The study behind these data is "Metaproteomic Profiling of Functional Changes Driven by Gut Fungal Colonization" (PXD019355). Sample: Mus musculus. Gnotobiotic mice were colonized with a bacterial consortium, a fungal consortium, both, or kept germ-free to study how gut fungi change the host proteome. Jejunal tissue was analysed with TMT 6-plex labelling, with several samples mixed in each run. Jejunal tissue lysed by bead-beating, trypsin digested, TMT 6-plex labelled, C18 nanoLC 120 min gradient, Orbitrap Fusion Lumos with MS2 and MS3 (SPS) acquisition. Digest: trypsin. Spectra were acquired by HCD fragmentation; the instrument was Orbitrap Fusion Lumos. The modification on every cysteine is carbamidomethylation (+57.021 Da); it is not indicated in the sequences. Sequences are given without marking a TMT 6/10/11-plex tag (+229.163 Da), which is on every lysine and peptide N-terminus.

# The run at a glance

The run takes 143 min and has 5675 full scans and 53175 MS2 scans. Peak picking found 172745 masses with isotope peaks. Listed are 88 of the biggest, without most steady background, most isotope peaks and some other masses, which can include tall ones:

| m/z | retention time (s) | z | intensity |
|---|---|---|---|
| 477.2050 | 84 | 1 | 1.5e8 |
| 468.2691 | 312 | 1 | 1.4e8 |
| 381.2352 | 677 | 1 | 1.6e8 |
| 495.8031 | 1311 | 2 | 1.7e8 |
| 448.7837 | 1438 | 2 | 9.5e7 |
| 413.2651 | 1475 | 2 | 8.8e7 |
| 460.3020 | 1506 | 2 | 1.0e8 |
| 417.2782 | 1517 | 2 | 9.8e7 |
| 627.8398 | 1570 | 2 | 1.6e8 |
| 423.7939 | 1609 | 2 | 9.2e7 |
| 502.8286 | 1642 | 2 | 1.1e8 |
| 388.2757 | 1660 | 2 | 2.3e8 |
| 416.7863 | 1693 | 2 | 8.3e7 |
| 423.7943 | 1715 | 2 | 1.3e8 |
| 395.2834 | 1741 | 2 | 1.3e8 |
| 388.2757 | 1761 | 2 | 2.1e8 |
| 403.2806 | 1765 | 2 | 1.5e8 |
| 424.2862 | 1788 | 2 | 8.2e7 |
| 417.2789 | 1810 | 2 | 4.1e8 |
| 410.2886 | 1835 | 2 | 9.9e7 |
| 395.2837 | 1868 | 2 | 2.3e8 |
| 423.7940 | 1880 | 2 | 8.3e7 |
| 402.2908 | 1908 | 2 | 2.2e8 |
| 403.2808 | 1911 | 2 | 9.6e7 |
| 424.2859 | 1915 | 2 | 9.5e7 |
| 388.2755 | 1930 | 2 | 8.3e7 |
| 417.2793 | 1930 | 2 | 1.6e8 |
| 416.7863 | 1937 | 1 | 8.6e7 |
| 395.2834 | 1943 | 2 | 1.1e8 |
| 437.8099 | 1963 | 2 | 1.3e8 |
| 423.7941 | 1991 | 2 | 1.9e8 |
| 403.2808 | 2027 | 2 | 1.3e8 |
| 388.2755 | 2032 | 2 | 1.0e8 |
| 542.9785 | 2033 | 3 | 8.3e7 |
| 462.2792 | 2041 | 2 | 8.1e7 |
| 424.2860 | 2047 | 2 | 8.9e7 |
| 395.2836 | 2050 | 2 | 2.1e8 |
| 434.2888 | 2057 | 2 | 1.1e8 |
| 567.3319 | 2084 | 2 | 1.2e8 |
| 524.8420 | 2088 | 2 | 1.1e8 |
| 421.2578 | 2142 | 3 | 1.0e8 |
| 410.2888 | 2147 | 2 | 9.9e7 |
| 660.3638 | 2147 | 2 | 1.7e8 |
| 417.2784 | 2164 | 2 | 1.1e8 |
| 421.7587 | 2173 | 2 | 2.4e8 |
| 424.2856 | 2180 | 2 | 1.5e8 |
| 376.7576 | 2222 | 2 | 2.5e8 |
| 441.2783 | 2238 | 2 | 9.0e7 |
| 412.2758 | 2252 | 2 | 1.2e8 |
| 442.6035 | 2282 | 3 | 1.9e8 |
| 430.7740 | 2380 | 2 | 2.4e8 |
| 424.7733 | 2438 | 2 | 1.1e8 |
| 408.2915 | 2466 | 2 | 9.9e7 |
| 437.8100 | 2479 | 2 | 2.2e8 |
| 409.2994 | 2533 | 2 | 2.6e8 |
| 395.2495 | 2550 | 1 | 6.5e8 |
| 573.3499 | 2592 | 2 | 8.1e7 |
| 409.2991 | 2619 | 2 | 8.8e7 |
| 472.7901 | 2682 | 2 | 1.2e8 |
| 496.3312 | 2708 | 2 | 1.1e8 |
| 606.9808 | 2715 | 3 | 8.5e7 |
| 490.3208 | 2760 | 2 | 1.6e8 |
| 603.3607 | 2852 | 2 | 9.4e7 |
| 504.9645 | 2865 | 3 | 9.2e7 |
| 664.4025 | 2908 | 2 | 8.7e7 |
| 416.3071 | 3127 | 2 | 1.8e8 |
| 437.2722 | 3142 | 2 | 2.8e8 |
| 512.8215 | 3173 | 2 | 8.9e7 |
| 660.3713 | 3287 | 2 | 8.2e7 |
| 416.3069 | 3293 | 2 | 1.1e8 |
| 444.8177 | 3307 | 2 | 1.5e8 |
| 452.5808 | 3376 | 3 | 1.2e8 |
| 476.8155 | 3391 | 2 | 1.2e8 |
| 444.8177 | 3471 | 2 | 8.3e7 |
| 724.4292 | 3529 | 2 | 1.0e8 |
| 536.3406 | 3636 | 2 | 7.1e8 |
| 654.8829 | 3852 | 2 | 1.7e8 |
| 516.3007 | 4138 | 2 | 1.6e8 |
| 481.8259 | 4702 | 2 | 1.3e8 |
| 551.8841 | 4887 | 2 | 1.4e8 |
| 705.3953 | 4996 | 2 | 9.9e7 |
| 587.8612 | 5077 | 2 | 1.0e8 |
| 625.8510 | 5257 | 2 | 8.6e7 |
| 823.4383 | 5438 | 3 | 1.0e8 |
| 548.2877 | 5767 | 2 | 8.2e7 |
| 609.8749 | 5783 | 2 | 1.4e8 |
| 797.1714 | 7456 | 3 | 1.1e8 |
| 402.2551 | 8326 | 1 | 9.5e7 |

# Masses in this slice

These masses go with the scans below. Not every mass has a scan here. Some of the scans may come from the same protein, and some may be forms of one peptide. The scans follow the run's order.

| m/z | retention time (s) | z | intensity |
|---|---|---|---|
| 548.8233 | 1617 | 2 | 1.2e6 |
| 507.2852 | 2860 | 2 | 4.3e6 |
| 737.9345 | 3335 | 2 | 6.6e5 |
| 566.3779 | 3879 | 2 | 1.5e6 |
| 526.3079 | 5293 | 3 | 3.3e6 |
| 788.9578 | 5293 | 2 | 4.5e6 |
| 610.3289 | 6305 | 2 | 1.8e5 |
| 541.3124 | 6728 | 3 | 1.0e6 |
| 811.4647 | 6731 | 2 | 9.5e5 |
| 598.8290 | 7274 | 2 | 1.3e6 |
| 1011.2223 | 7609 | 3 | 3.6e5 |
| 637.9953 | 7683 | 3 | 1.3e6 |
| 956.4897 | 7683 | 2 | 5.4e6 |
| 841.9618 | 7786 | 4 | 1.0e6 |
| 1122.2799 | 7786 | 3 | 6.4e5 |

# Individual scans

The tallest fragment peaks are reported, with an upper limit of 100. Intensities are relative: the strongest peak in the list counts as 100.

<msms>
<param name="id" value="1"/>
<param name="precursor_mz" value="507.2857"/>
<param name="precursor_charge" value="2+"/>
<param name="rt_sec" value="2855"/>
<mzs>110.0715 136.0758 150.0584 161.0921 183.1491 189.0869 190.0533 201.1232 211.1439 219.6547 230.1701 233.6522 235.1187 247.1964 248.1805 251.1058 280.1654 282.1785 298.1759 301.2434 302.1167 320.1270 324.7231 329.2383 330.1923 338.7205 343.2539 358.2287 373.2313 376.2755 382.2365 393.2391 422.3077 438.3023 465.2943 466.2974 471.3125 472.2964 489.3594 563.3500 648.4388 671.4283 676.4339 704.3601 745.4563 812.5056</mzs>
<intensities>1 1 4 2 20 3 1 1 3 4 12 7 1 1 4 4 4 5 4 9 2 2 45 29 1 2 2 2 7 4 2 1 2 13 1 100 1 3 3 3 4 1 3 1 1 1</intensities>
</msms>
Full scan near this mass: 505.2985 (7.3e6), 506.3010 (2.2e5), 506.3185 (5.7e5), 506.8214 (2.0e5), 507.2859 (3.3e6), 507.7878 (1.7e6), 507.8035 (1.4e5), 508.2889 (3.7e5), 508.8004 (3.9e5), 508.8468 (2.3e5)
Best match: VHPISTM
How sure: 0.99
Interpreted peaks: 110.0715 is imm H, 150.0584 is y1, 161.0921 is internal ST-CO, 183.1491 is internal PI-CO, 189.0869 is internal ST, 201.1232 is internal IS, 211.1439 is internal PI, 230.1701 is cleaved tag, 235.1187 is internal HP, 251.1058 is y2, 280.1654 is internal PIS-H2O, 298.1759 is internal PIS, 301.2434 is a1, 320.1270 is y3-H2O, 329.2383 is b1, 338.7205 is b4(2+), 373.2313 is b5-H2O(2+), 382.2365 is b5(2+), 438.3023 is a2, 466.2974 is b2, 563.3500 is b3, 648.4388 is a4, 676.4339 is b4, 745.4563 is b5-H2O

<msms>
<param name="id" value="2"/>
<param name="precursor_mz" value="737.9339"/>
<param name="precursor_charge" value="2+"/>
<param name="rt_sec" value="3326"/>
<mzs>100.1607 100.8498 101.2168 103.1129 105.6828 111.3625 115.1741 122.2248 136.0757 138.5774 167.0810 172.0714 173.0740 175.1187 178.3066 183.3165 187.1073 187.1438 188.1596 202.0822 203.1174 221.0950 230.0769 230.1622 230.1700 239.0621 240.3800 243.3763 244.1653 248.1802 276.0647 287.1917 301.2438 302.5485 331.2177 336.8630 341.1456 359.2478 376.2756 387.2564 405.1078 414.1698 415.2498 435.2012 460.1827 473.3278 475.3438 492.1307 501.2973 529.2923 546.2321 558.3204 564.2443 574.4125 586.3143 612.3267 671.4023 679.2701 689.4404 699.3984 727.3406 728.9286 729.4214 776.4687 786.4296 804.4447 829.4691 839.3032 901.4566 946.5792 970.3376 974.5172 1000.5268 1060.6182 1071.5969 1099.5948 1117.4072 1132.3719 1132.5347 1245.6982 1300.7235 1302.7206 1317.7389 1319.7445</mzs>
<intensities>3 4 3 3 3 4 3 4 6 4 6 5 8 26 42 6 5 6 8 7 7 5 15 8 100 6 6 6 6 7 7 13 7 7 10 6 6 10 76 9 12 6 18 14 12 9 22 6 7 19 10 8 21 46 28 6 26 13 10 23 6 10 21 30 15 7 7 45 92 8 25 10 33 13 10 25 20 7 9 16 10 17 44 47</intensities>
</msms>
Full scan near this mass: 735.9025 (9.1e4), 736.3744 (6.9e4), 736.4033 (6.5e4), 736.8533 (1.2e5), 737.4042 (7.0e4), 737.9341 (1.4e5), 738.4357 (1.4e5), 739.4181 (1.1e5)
Best match: GQNGISDVVK
How sure: 0.99
Interpreted peaks: 172.0714 is internal NG, 230.1700 is cleaved tag, 287.1917 is b1, 359.2478 is y1-NH3, 376.2756 is y1, 387.2564 is a2, 415.2498 is b2, 475.3438 is y2, 501.2973 is a3, 529.2923 is b3, 558.3204 is a4, 574.4125 is y3, 586.3143 is b4, 671.4023 is a5, 689.4404 is y4, 699.3984 is b5, 728.9286 is precursor-H2O(2+), 729.4214 is precursor-NH3(2+), 776.4687 is y5, 786.4296 is b6, 901.4566 is b7, 946.5792 is y7, 1000.5268 is b8, 1060.6182 is y8, 1071.5969 is a9, 1099.5948 is b9

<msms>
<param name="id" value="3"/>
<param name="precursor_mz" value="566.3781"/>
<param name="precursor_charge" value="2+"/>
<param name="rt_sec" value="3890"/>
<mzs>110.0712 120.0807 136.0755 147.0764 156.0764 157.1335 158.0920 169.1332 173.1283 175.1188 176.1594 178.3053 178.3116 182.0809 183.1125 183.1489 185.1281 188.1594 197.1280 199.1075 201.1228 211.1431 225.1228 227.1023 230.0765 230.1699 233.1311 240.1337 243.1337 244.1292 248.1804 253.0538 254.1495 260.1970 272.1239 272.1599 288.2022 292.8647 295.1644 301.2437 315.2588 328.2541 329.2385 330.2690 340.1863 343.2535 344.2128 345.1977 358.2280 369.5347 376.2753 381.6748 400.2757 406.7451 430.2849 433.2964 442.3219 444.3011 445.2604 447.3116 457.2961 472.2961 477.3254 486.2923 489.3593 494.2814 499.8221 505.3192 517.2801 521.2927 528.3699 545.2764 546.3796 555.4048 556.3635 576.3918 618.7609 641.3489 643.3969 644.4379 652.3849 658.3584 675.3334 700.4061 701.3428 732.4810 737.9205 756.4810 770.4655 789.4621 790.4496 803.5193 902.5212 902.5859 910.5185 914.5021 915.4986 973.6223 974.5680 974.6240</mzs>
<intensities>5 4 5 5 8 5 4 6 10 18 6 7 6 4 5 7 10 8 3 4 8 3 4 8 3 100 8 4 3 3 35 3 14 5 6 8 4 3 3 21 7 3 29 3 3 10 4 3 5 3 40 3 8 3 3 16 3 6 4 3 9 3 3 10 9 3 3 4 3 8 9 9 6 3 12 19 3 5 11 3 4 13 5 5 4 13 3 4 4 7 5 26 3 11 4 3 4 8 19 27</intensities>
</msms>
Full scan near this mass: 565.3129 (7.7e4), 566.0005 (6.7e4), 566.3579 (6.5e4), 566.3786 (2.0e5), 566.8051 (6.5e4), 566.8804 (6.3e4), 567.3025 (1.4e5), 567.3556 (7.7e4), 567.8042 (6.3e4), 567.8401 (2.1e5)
Best match: VAGVSLK
How sure: 0.98
Interpreted peaks: 230.1699 is cleaved tag, 244.1292 is internal GVS, 301.2437 is a1, 329.2385 is b1, 358.2280 is y5-NH3(2+), 376.2753 is y1, 400.2757 is b2, 457.2961 is b3, 489.3593 is y2, 528.3699 is a4, 556.3635 is b4, 576.3918 is y3, 643.3969 is b5, 732.4810 is y5, 756.4810 is b6, 803.5193 is y6

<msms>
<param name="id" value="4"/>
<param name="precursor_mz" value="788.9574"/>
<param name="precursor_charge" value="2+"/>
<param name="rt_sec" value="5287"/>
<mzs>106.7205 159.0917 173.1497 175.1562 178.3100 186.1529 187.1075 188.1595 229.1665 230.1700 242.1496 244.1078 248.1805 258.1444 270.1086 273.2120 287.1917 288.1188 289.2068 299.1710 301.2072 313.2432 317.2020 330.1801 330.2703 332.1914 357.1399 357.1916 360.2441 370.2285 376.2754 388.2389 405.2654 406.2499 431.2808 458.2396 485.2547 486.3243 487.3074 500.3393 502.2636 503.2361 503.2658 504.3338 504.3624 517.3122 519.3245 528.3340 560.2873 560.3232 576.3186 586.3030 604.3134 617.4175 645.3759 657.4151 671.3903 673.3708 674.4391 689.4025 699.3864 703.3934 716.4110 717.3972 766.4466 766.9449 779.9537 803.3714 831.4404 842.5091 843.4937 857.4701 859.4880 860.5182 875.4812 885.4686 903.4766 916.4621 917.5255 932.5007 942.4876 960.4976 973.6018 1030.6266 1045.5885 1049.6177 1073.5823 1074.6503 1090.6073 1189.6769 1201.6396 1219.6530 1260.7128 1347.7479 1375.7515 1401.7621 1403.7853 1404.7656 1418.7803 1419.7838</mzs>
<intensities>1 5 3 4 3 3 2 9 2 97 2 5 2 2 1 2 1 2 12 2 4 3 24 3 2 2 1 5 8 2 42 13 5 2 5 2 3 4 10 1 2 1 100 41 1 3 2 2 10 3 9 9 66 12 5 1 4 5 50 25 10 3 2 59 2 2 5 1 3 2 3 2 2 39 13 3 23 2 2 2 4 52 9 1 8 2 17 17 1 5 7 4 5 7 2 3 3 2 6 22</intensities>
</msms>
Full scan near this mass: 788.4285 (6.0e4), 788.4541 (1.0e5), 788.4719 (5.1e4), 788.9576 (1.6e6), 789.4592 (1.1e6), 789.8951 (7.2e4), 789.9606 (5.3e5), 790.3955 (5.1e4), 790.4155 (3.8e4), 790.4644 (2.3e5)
Best match: SADTLWGIQK
How sure: 0.99
Interpreted peaks: 159.0917 is imm W, 230.1700 is cleaved tag, 242.1496 is internal IQ, 244.1078 is internal WG, 270.1086 is internal ADT-H2O, 288.1188 is internal ADT, 289.2068 is a1, 299.1710 is internal GIQ, 317.2020 is b1, 357.1916 is internal LWG, 360.2441 is a2, 370.2285 is b2-H2O, 376.2754 is y1, 388.2389 is b2, 458.2396 is internal TLWG, 485.2547 is b3-H2O, 486.3243 is y2-H2O, 487.3074 is y6(2+), 503.2658 is b3, 504.3338 is y2, 576.3186 is a4, 586.3030 is b4-H2O, 604.3134 is b4, 617.4175 is y3, 657.4151 is y4-NH3, 674.4391 is y4, 689.4025 is a5, 699.3864 is b5-H2O, 717.3972 is b5, 779.9537 is precursor-H2O(2+), 843.4937 is y5-NH3, 860.5182 is y5, 875.4812 is a6, 885.4686 is b6-H2O, 903.4766 is b6, 932.5007 is a7, 942.4876 is b7-H2O, 960.4976 is b7, 973.6018 is y6, 1045.5885 is a8, 1073.5823 is b8, 1074.6503 is y7, 1189.6769 is y8, 1201.6396 is b9, 1260.7128 is y9

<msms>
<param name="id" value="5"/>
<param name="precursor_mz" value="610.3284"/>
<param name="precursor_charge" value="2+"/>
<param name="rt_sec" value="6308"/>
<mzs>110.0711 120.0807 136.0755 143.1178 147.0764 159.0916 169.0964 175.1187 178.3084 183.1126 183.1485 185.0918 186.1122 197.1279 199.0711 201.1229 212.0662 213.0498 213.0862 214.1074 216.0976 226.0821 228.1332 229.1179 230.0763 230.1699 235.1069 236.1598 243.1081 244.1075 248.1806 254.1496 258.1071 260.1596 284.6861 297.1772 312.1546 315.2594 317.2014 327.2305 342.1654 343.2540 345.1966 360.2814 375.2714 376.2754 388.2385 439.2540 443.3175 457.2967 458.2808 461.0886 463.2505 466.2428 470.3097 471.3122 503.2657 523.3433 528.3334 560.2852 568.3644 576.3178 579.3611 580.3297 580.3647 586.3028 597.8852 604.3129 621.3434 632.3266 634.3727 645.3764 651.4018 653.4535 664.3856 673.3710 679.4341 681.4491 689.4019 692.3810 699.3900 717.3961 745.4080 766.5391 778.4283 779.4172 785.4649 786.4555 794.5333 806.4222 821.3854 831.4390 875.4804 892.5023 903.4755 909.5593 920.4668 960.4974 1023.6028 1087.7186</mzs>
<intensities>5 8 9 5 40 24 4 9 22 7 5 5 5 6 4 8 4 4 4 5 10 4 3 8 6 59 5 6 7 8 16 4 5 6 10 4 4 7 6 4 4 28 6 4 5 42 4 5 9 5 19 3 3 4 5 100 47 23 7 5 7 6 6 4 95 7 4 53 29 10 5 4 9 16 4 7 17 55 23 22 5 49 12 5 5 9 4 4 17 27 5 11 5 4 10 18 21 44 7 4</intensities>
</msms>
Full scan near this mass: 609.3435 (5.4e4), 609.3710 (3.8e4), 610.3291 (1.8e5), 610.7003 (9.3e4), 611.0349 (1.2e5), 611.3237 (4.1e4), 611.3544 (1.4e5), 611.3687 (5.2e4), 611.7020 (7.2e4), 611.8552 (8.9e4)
Compared with scan 4, this peptide measures about 357.26 Da lighter. Shared peaks include that scan's b1, b2, b3, b4, b5, b6 and b7. Shifted by that mass: scan 4's y2 to 147.0764 (y1 here), y3 to 260.1596 (y2 here).
Best match: SADTLWGIQ
How sure: 0.99
Interpreted peaks: 147.0764 is y1, 159.0916 is imm W, 230.1699 is cleaved tag, 260.1596 is y2, 317.2014 is b1, 388.2385 is b2, 503.2657 is b3, 576.3178 is a4, 586.3028 is b4-H2O, 604.3129 is b4, 689.4019 is a5, 699.3900 is b5-H2O, 717.3961 is b5, 875.4804 is a6, 903.4755 is b6, 960.4974 is b7

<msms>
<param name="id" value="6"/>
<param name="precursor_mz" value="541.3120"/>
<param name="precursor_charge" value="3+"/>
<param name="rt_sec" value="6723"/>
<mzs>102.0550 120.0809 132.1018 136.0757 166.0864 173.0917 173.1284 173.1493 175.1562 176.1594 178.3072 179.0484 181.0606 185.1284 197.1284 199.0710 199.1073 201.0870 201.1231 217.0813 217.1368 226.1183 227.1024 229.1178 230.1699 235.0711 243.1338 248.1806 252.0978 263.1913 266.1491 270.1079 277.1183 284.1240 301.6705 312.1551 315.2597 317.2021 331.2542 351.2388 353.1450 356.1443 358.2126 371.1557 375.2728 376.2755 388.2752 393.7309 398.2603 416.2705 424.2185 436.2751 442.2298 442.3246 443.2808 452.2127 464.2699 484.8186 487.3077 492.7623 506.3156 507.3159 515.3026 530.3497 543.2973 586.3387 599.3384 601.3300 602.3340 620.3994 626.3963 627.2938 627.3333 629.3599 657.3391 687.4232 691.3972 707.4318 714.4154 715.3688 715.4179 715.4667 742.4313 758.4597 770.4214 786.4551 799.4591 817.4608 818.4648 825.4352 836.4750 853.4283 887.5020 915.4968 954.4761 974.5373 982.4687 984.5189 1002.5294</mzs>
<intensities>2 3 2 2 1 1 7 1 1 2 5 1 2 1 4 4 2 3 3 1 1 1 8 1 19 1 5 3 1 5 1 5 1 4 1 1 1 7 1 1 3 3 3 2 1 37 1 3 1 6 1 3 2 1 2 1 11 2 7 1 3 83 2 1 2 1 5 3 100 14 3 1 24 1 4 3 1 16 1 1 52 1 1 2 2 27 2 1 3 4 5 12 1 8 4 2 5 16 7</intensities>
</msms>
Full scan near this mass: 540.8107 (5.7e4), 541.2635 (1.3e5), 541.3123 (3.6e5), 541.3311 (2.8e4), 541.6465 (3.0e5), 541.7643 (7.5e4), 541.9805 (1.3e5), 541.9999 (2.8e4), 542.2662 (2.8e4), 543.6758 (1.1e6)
Best match: SVADLAESIMK
How sure: 0.99
Interpreted peaks: 102.0550 is imm E, 173.0917 is internal AE-CO, 173.1284 is internal SI-CO, 185.1284 is internal LA, 199.0710 is internal ES-H2O, 201.0870 is internal AE, 201.1231 is internal SI, 217.0813 is internal ES, 229.1178 is internal DL, 230.1699 is cleaved tag, 317.2021 is b1, 376.2755 is y1, 388.2752 is a2, 398.2603 is b2-H2O, 416.2705 is b2, 487.3077 is b3, 507.3159 is y2, 602.3340 is b4, 620.3994 is y3, 687.4232 is a5, 707.4318 is y4, 715.4179 is b5, 758.4597 is a6, 786.4551 is b6, 818.4648 is y5-H2O, 836.4750 is y5, 887.5020 is a7, 915.4968 is b7, 974.5373 is a8, 984.5189 is b8-H2O, 1002.5294 is b8

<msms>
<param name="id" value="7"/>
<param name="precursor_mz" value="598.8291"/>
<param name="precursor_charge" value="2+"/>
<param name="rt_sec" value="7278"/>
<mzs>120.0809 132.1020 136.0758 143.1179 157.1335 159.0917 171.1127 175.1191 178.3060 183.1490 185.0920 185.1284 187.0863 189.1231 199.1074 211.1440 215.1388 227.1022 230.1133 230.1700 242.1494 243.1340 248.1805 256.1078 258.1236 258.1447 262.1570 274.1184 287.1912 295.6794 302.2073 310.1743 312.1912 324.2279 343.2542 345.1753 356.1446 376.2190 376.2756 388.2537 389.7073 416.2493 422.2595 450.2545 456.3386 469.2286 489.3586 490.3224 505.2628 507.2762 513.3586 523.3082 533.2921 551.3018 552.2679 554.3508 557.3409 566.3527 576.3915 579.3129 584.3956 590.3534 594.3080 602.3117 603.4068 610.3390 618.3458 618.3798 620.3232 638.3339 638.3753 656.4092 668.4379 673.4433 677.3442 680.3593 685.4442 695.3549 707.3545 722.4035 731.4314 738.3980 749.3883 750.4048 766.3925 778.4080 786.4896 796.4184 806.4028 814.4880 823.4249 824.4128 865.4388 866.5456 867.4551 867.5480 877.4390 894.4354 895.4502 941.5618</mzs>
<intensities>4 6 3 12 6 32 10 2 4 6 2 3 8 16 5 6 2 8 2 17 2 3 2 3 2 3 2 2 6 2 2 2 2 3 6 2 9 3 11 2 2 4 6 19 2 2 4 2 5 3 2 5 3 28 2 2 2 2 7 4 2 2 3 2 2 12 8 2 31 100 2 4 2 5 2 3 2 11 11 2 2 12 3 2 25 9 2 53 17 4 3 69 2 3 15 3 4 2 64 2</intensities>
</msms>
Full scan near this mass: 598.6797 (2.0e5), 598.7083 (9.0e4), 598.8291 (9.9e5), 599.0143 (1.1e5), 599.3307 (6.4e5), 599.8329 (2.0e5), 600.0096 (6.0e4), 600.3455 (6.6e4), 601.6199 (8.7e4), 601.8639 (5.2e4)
Best match: GYTSWAIGL
How sure: 0.99
Interpreted peaks: 132.1020 is y1, 136.0758 is imm Y, 157.1335 is internal AI-CO, 159.0917 is imm W, 171.1127 is y2-H2O, 185.1284 is internal AI, 189.1231 is y2, 230.1700 is cleaved tag, 242.1494 is internal AIG, 256.1078 is internal SW-H2O, 258.1236 is internal WA, 274.1184 is internal SW, 287.1912 is b1, 302.2073 is y3, 422.2595 is a2, 450.2545 is b2, 523.3082 is a3, 533.2921 is b3-H2O, 551.3018 is b3, 610.3390 is a4, 620.3232 is b4-H2O, 638.3339 is b4, 796.4184 is a5, 806.4028 is b5-H2O, 824.4128 is b5, 867.4551 is a6, 877.4390 is b6-H2O, 895.4502 is b6

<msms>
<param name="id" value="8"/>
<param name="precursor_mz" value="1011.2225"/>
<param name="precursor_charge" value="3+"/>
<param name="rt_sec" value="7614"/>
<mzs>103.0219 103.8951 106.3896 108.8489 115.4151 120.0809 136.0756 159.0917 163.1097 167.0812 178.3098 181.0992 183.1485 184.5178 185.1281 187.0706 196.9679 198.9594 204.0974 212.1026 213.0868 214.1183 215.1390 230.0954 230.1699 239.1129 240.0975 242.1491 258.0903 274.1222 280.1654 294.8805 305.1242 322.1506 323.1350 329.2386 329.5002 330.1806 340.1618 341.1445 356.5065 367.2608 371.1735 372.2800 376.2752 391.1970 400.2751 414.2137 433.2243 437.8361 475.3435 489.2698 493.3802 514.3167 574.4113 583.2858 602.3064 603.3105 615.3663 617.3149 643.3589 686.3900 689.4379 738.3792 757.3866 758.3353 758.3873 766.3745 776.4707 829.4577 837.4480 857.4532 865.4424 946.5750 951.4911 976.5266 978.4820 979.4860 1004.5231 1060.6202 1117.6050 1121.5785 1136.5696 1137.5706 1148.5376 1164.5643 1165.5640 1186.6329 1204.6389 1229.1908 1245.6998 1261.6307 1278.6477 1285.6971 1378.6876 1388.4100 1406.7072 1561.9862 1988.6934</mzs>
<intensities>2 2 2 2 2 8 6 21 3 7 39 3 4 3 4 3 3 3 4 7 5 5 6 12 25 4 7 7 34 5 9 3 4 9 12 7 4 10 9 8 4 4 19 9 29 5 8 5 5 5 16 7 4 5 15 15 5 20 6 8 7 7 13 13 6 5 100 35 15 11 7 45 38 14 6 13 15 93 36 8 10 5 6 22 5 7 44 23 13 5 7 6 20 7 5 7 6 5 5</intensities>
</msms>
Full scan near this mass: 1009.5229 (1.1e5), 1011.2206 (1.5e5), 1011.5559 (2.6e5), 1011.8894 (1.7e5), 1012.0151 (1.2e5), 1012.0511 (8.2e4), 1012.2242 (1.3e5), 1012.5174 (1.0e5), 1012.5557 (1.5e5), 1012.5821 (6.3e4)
Against scan 2, this peptide measures about 1556.79 Da heavier. Recurring here: that scan's y1, y2, y3, y4, y5, y7 and y8.
Best match: GINEDVFLSVPCILGQNGISDVVK
How sure: 0.99
Interpreted peaks: 120.0809 is imm F, 230.1699 is cleaved tag, 371.1735 is internal PCI, 372.2800 is a2, 376.2752 is y1, 400.2751 is b2, 475.3435 is y2, 514.3167 is b3, 574.4113 is y3, 615.3663 is a4, 643.3589 is b4, 689.4379 is y4, 758.3873 is b5, 776.4707 is y5, 829.4577 is a6, 857.4532 is b6, 946.5750 is y7, 976.5266 is a7, 1004.5231 is b7, 1060.6202 is y8, 1117.6050 is b8, 1186.6329 is b9-H2O, 1204.6389 is b9, 1245.6998 is y10, 1285.6971 is b10-H2O

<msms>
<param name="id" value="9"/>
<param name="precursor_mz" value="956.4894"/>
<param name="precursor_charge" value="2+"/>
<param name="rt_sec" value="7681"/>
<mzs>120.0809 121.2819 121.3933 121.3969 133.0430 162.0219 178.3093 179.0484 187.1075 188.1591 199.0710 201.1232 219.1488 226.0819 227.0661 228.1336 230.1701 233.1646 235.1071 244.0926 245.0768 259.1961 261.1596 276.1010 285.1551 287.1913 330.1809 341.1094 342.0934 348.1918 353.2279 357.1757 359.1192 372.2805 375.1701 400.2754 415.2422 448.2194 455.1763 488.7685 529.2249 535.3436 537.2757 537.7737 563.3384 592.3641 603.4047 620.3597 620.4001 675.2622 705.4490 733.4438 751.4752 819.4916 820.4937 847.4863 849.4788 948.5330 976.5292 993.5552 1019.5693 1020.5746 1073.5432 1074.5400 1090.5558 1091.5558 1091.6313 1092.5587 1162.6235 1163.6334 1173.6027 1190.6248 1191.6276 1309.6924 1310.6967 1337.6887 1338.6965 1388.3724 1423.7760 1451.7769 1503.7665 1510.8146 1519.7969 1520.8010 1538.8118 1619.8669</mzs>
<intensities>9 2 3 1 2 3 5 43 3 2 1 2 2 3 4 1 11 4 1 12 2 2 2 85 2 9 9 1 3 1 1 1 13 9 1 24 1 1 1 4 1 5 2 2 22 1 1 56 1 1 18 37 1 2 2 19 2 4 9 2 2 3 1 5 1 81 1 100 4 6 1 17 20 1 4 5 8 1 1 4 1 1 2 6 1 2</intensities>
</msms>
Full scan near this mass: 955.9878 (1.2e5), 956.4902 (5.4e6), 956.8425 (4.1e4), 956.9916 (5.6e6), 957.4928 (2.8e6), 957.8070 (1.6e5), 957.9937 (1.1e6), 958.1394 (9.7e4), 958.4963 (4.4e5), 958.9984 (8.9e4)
Best match: GLYGINEDVFLSVPC
How sure: 0.99
Interpreted peaks: 120.0809 is imm F, 133.0430 is imm C(cam), 179.0484 is y1, 187.1075 is internal SV, 201.1232 is internal LS, 226.0819 is internal NE-H2O, 227.0661 is internal ED-H2O, 228.1336 is internal IN, 230.1701 is cleaved tag, 233.1646 is internal FL-CO, 244.0926 is internal NE, 245.0768 is internal ED, 259.1961 is a1, 261.1596 is internal FL, 276.1010 is y2, 285.1551 is internal GIN, 287.1913 is b1, 330.1809 is internal FLS-H2O, 341.1094 is internal NED-H2O, 348.1918 is internal FLS, 357.1757 is internal INE, 359.1192 is internal NED, 372.2805 is a2, 375.1701 is y3, 400.2754 is b2, 448.2194 is internal YGIN, 535.3436 is a3, 563.3384 is b3, 592.3641 is a4, 620.3597 is b4, 705.4490 is a5, 733.4438 is b5, 819.4916 is a6, 820.4937 is a6 13C, 847.4863 is b6, 948.5330 is a7, 976.5292 is b7, 1073.5432 is b8-H2O, 1091.5558 is b8, 1092.5587 is b8 13C, 1162.6235 is a9, 1163.6334 is a9 13C, 1173.6027 is b9-NH3, 1190.6248 is b9, 1191.6276 is b9 13C, 1309.6924 is a10, 1337.6887 is b10, 1519.7969 is b12-H2O

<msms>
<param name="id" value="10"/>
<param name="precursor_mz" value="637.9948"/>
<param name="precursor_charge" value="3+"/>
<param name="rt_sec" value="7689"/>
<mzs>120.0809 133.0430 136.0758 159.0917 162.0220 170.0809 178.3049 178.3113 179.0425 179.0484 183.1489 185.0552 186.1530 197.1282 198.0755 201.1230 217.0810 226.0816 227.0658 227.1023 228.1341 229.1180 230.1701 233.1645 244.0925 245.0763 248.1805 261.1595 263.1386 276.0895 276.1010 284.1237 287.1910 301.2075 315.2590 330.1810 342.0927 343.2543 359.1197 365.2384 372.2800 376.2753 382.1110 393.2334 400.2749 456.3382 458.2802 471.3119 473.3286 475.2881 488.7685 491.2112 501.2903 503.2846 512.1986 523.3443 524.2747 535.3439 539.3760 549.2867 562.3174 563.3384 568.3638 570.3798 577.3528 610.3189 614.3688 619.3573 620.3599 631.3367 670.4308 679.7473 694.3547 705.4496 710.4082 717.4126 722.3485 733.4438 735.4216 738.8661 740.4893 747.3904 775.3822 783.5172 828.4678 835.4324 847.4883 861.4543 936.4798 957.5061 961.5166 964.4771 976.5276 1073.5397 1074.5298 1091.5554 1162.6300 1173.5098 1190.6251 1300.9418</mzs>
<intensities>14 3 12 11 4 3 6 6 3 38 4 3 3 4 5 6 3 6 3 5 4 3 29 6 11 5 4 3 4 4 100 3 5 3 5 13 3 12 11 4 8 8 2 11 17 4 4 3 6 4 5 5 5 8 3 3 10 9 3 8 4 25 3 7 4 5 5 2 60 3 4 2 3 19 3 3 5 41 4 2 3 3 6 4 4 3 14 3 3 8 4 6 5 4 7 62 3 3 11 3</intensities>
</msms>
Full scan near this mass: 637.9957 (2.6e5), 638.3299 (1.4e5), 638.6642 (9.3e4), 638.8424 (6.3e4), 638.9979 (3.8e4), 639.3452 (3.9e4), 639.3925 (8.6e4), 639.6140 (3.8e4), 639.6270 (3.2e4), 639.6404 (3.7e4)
The same neutral mass as scan 9, in a different charge state and at about the same time. Recurring here: that scan's b4, b5, b6, b7, b8, b9, y1 and y2.
Best match: GLYGINEDVFLSVPC
How sure: 0.99
Interpreted peaks: 120.0809 is imm F, 133.0430 is imm C(cam), 136.0758 is imm Y, 179.0484 is y1, 197.1282 is internal VP, 201.1230 is internal LS, 217.0810 is internal ED-CO, 226.0816 is internal NE-H2O, 227.0658 is internal ED-H2O, 228.1341 is internal IN, 230.1701 is cleaved tag, 233.1645 is internal FL-CO, 244.0925 is internal NE, 245.0763 is internal ED, 261.1595 is internal FL, 276.1010 is y2, 287.1910 is b1, 359.1197 is internal NED, 372.2800 is a2, 400.2749 is b2, 491.2112 is internal EDVF, 535.3439 is a3, 563.3384 is b3, 620.3599 is b4, 705.4496 is a5, 722.3485 is y6, 733.4438 is b5, 847.4883 is b6, 976.5276 is b7, 1073.5397 is b8-H2O, 1074.5298 is b8-NH3, 1091.5554 is b8, 1162.6300 is a9, 1190.6251 is b9

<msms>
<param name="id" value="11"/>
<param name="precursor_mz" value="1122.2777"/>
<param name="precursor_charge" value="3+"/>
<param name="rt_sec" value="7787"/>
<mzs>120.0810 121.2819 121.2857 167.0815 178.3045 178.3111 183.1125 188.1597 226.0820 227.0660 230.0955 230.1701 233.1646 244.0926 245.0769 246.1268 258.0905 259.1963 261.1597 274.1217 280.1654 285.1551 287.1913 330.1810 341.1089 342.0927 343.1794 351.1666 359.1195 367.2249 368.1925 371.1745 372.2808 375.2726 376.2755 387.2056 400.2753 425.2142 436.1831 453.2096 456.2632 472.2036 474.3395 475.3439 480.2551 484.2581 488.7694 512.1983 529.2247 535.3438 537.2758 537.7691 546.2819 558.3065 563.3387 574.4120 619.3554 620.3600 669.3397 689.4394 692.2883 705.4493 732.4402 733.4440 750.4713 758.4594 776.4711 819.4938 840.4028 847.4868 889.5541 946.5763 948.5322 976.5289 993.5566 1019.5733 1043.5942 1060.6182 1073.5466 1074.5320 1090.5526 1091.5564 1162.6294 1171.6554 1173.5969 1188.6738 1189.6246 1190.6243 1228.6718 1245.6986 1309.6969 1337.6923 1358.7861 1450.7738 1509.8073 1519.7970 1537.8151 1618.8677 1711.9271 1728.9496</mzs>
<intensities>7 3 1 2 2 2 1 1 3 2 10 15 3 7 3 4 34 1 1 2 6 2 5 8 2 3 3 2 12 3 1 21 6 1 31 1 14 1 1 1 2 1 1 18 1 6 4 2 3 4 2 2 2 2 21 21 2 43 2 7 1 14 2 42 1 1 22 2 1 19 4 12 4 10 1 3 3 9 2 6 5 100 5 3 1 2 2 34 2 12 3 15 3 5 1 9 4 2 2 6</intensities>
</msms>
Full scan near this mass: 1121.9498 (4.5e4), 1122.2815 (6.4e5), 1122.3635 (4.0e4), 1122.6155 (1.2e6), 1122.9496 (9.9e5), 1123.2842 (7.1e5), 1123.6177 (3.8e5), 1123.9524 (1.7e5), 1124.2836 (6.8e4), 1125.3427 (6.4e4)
Compared with scan 8, this peptide measures about 333.17 Da heavier. Recurring here: scan 8's y1, y2, y3, y4, y5, y7, y8 and y10. Shifted by that mass: scan 8's b3 to 847.4868 (b6 here), b4 to 976.5289 (b7 here), b5 to 1091.5564 (b8 here), b6 to 1190.6243 (b9 here), b7 to 1337.6923 (b10 here).
Best match: GLYGINEDVFLSVPCILGQNGISDVVK
How sure: 0.99
Interpreted peaks: 120.0810 is imm F, 226.0820 is internal NE-H2O, 227.0660 is internal ED-H2O, 230.0955 is internal PC-CO, 230.1701 is cleaved tag, 233.1646 is internal FL-CO, 244.0926 is internal NE, 245.0769 is internal ED, 246.1268 is internal CI-CO, 258.0905 is internal PC, 259.1963 is a1, 261.1597 is internal FL, 274.1217 is internal CI, 285.1551 is internal GIN, 287.1913 is b1, 341.1089 is internal NED-H2O, 359.1195 is internal NED, 371.1745 is internal PCI, 372.2808 is a2, 376.2755 is y1, 387.2056 is internal CIL, 400.2753 is b2, 472.2036 is internal INED, 475.3439 is y2, 484.2581 is internal PCIL, 535.3438 is a3, 563.3387 is b3, 574.4120 is y3, 620.3600 is b4, 669.3397 is internal PCILGQ, 689.4394 is y4, 705.4493 is a5, 733.4440 is b5, 758.4594 is y5-H2O, 776.4711 is y5, 819.4938 is a6, 847.4868 is b6, 889.5541 is y6, 946.5763 is y7, 948.5322 is a7, 976.5289 is b7, 1043.5942 is y8-NH3, 1060.6182 is y8, 1073.5466 is b8-H2O, 1074.5320 is b8-NH3, 1091.5564 is b8, 1162.6294 is a9, 1171.6554 is y9-NH3, 1173.5969 is b9-NH3, 1188.6738 is y9, 1190.6243 is b9, 1228.6718 is y10-NH3, 1245.6986 is y10, 1309.6969 is a10, 1337.6923 is b10, 1358.7861 is y11, 1450.7738 is b11, 1509.8073 is a12, 1519.7970 is b12-H2O, 1537.8151 is b12, 1618.8677 is b13-H2O, 1711.9271 is y14-NH3, 1728.9496 is y14

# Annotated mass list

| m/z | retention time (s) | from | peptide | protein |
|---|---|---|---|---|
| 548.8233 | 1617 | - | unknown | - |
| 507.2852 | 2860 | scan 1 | VHPISTM | Ldha |
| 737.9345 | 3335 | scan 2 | GQNGISDVVK | Ldha |
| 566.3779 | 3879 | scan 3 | VAGVSLK | Ldha |
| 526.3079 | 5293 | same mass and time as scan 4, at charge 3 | SADTLWGIQK | Ldha |
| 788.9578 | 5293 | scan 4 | SADTLWGIQK | Ldha |
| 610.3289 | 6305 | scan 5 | SADTLWGIQ | Ldha |
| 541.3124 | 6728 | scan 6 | SVADLAESIMK | Ldha |
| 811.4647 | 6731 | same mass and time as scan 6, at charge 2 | SVADLAESIMK | Ldha |
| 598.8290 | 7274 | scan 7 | GYTSWAIGL | Ldha (or a close relative) |
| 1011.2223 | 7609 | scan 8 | GINEDVFLSVPCILGQNGISDVVK | Ldha |
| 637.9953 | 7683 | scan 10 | GLYGINEDVFLSVPC | Ldha |
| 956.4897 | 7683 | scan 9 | GLYGINEDVFLSVPC | Ldha |
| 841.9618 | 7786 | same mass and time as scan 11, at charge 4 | GLYGINEDVFLSVPCILGQNGISDVVK | Ldha |
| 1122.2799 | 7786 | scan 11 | GLYGINEDVFLSVPCILGQNGISDVVK | Ldha |

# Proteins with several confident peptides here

- Scans 1, 2, 3, 4, 5, 6, 7, 8, 9, 10 and 11: 10 peptides of L-lactate dehydrogenase A chain (Ldha, P06151). These scans cover residues 206-212, 246-265, 270-276, 279-305 and 319-328 of its 332 residues. 1 of the peptides could also come from a close relative.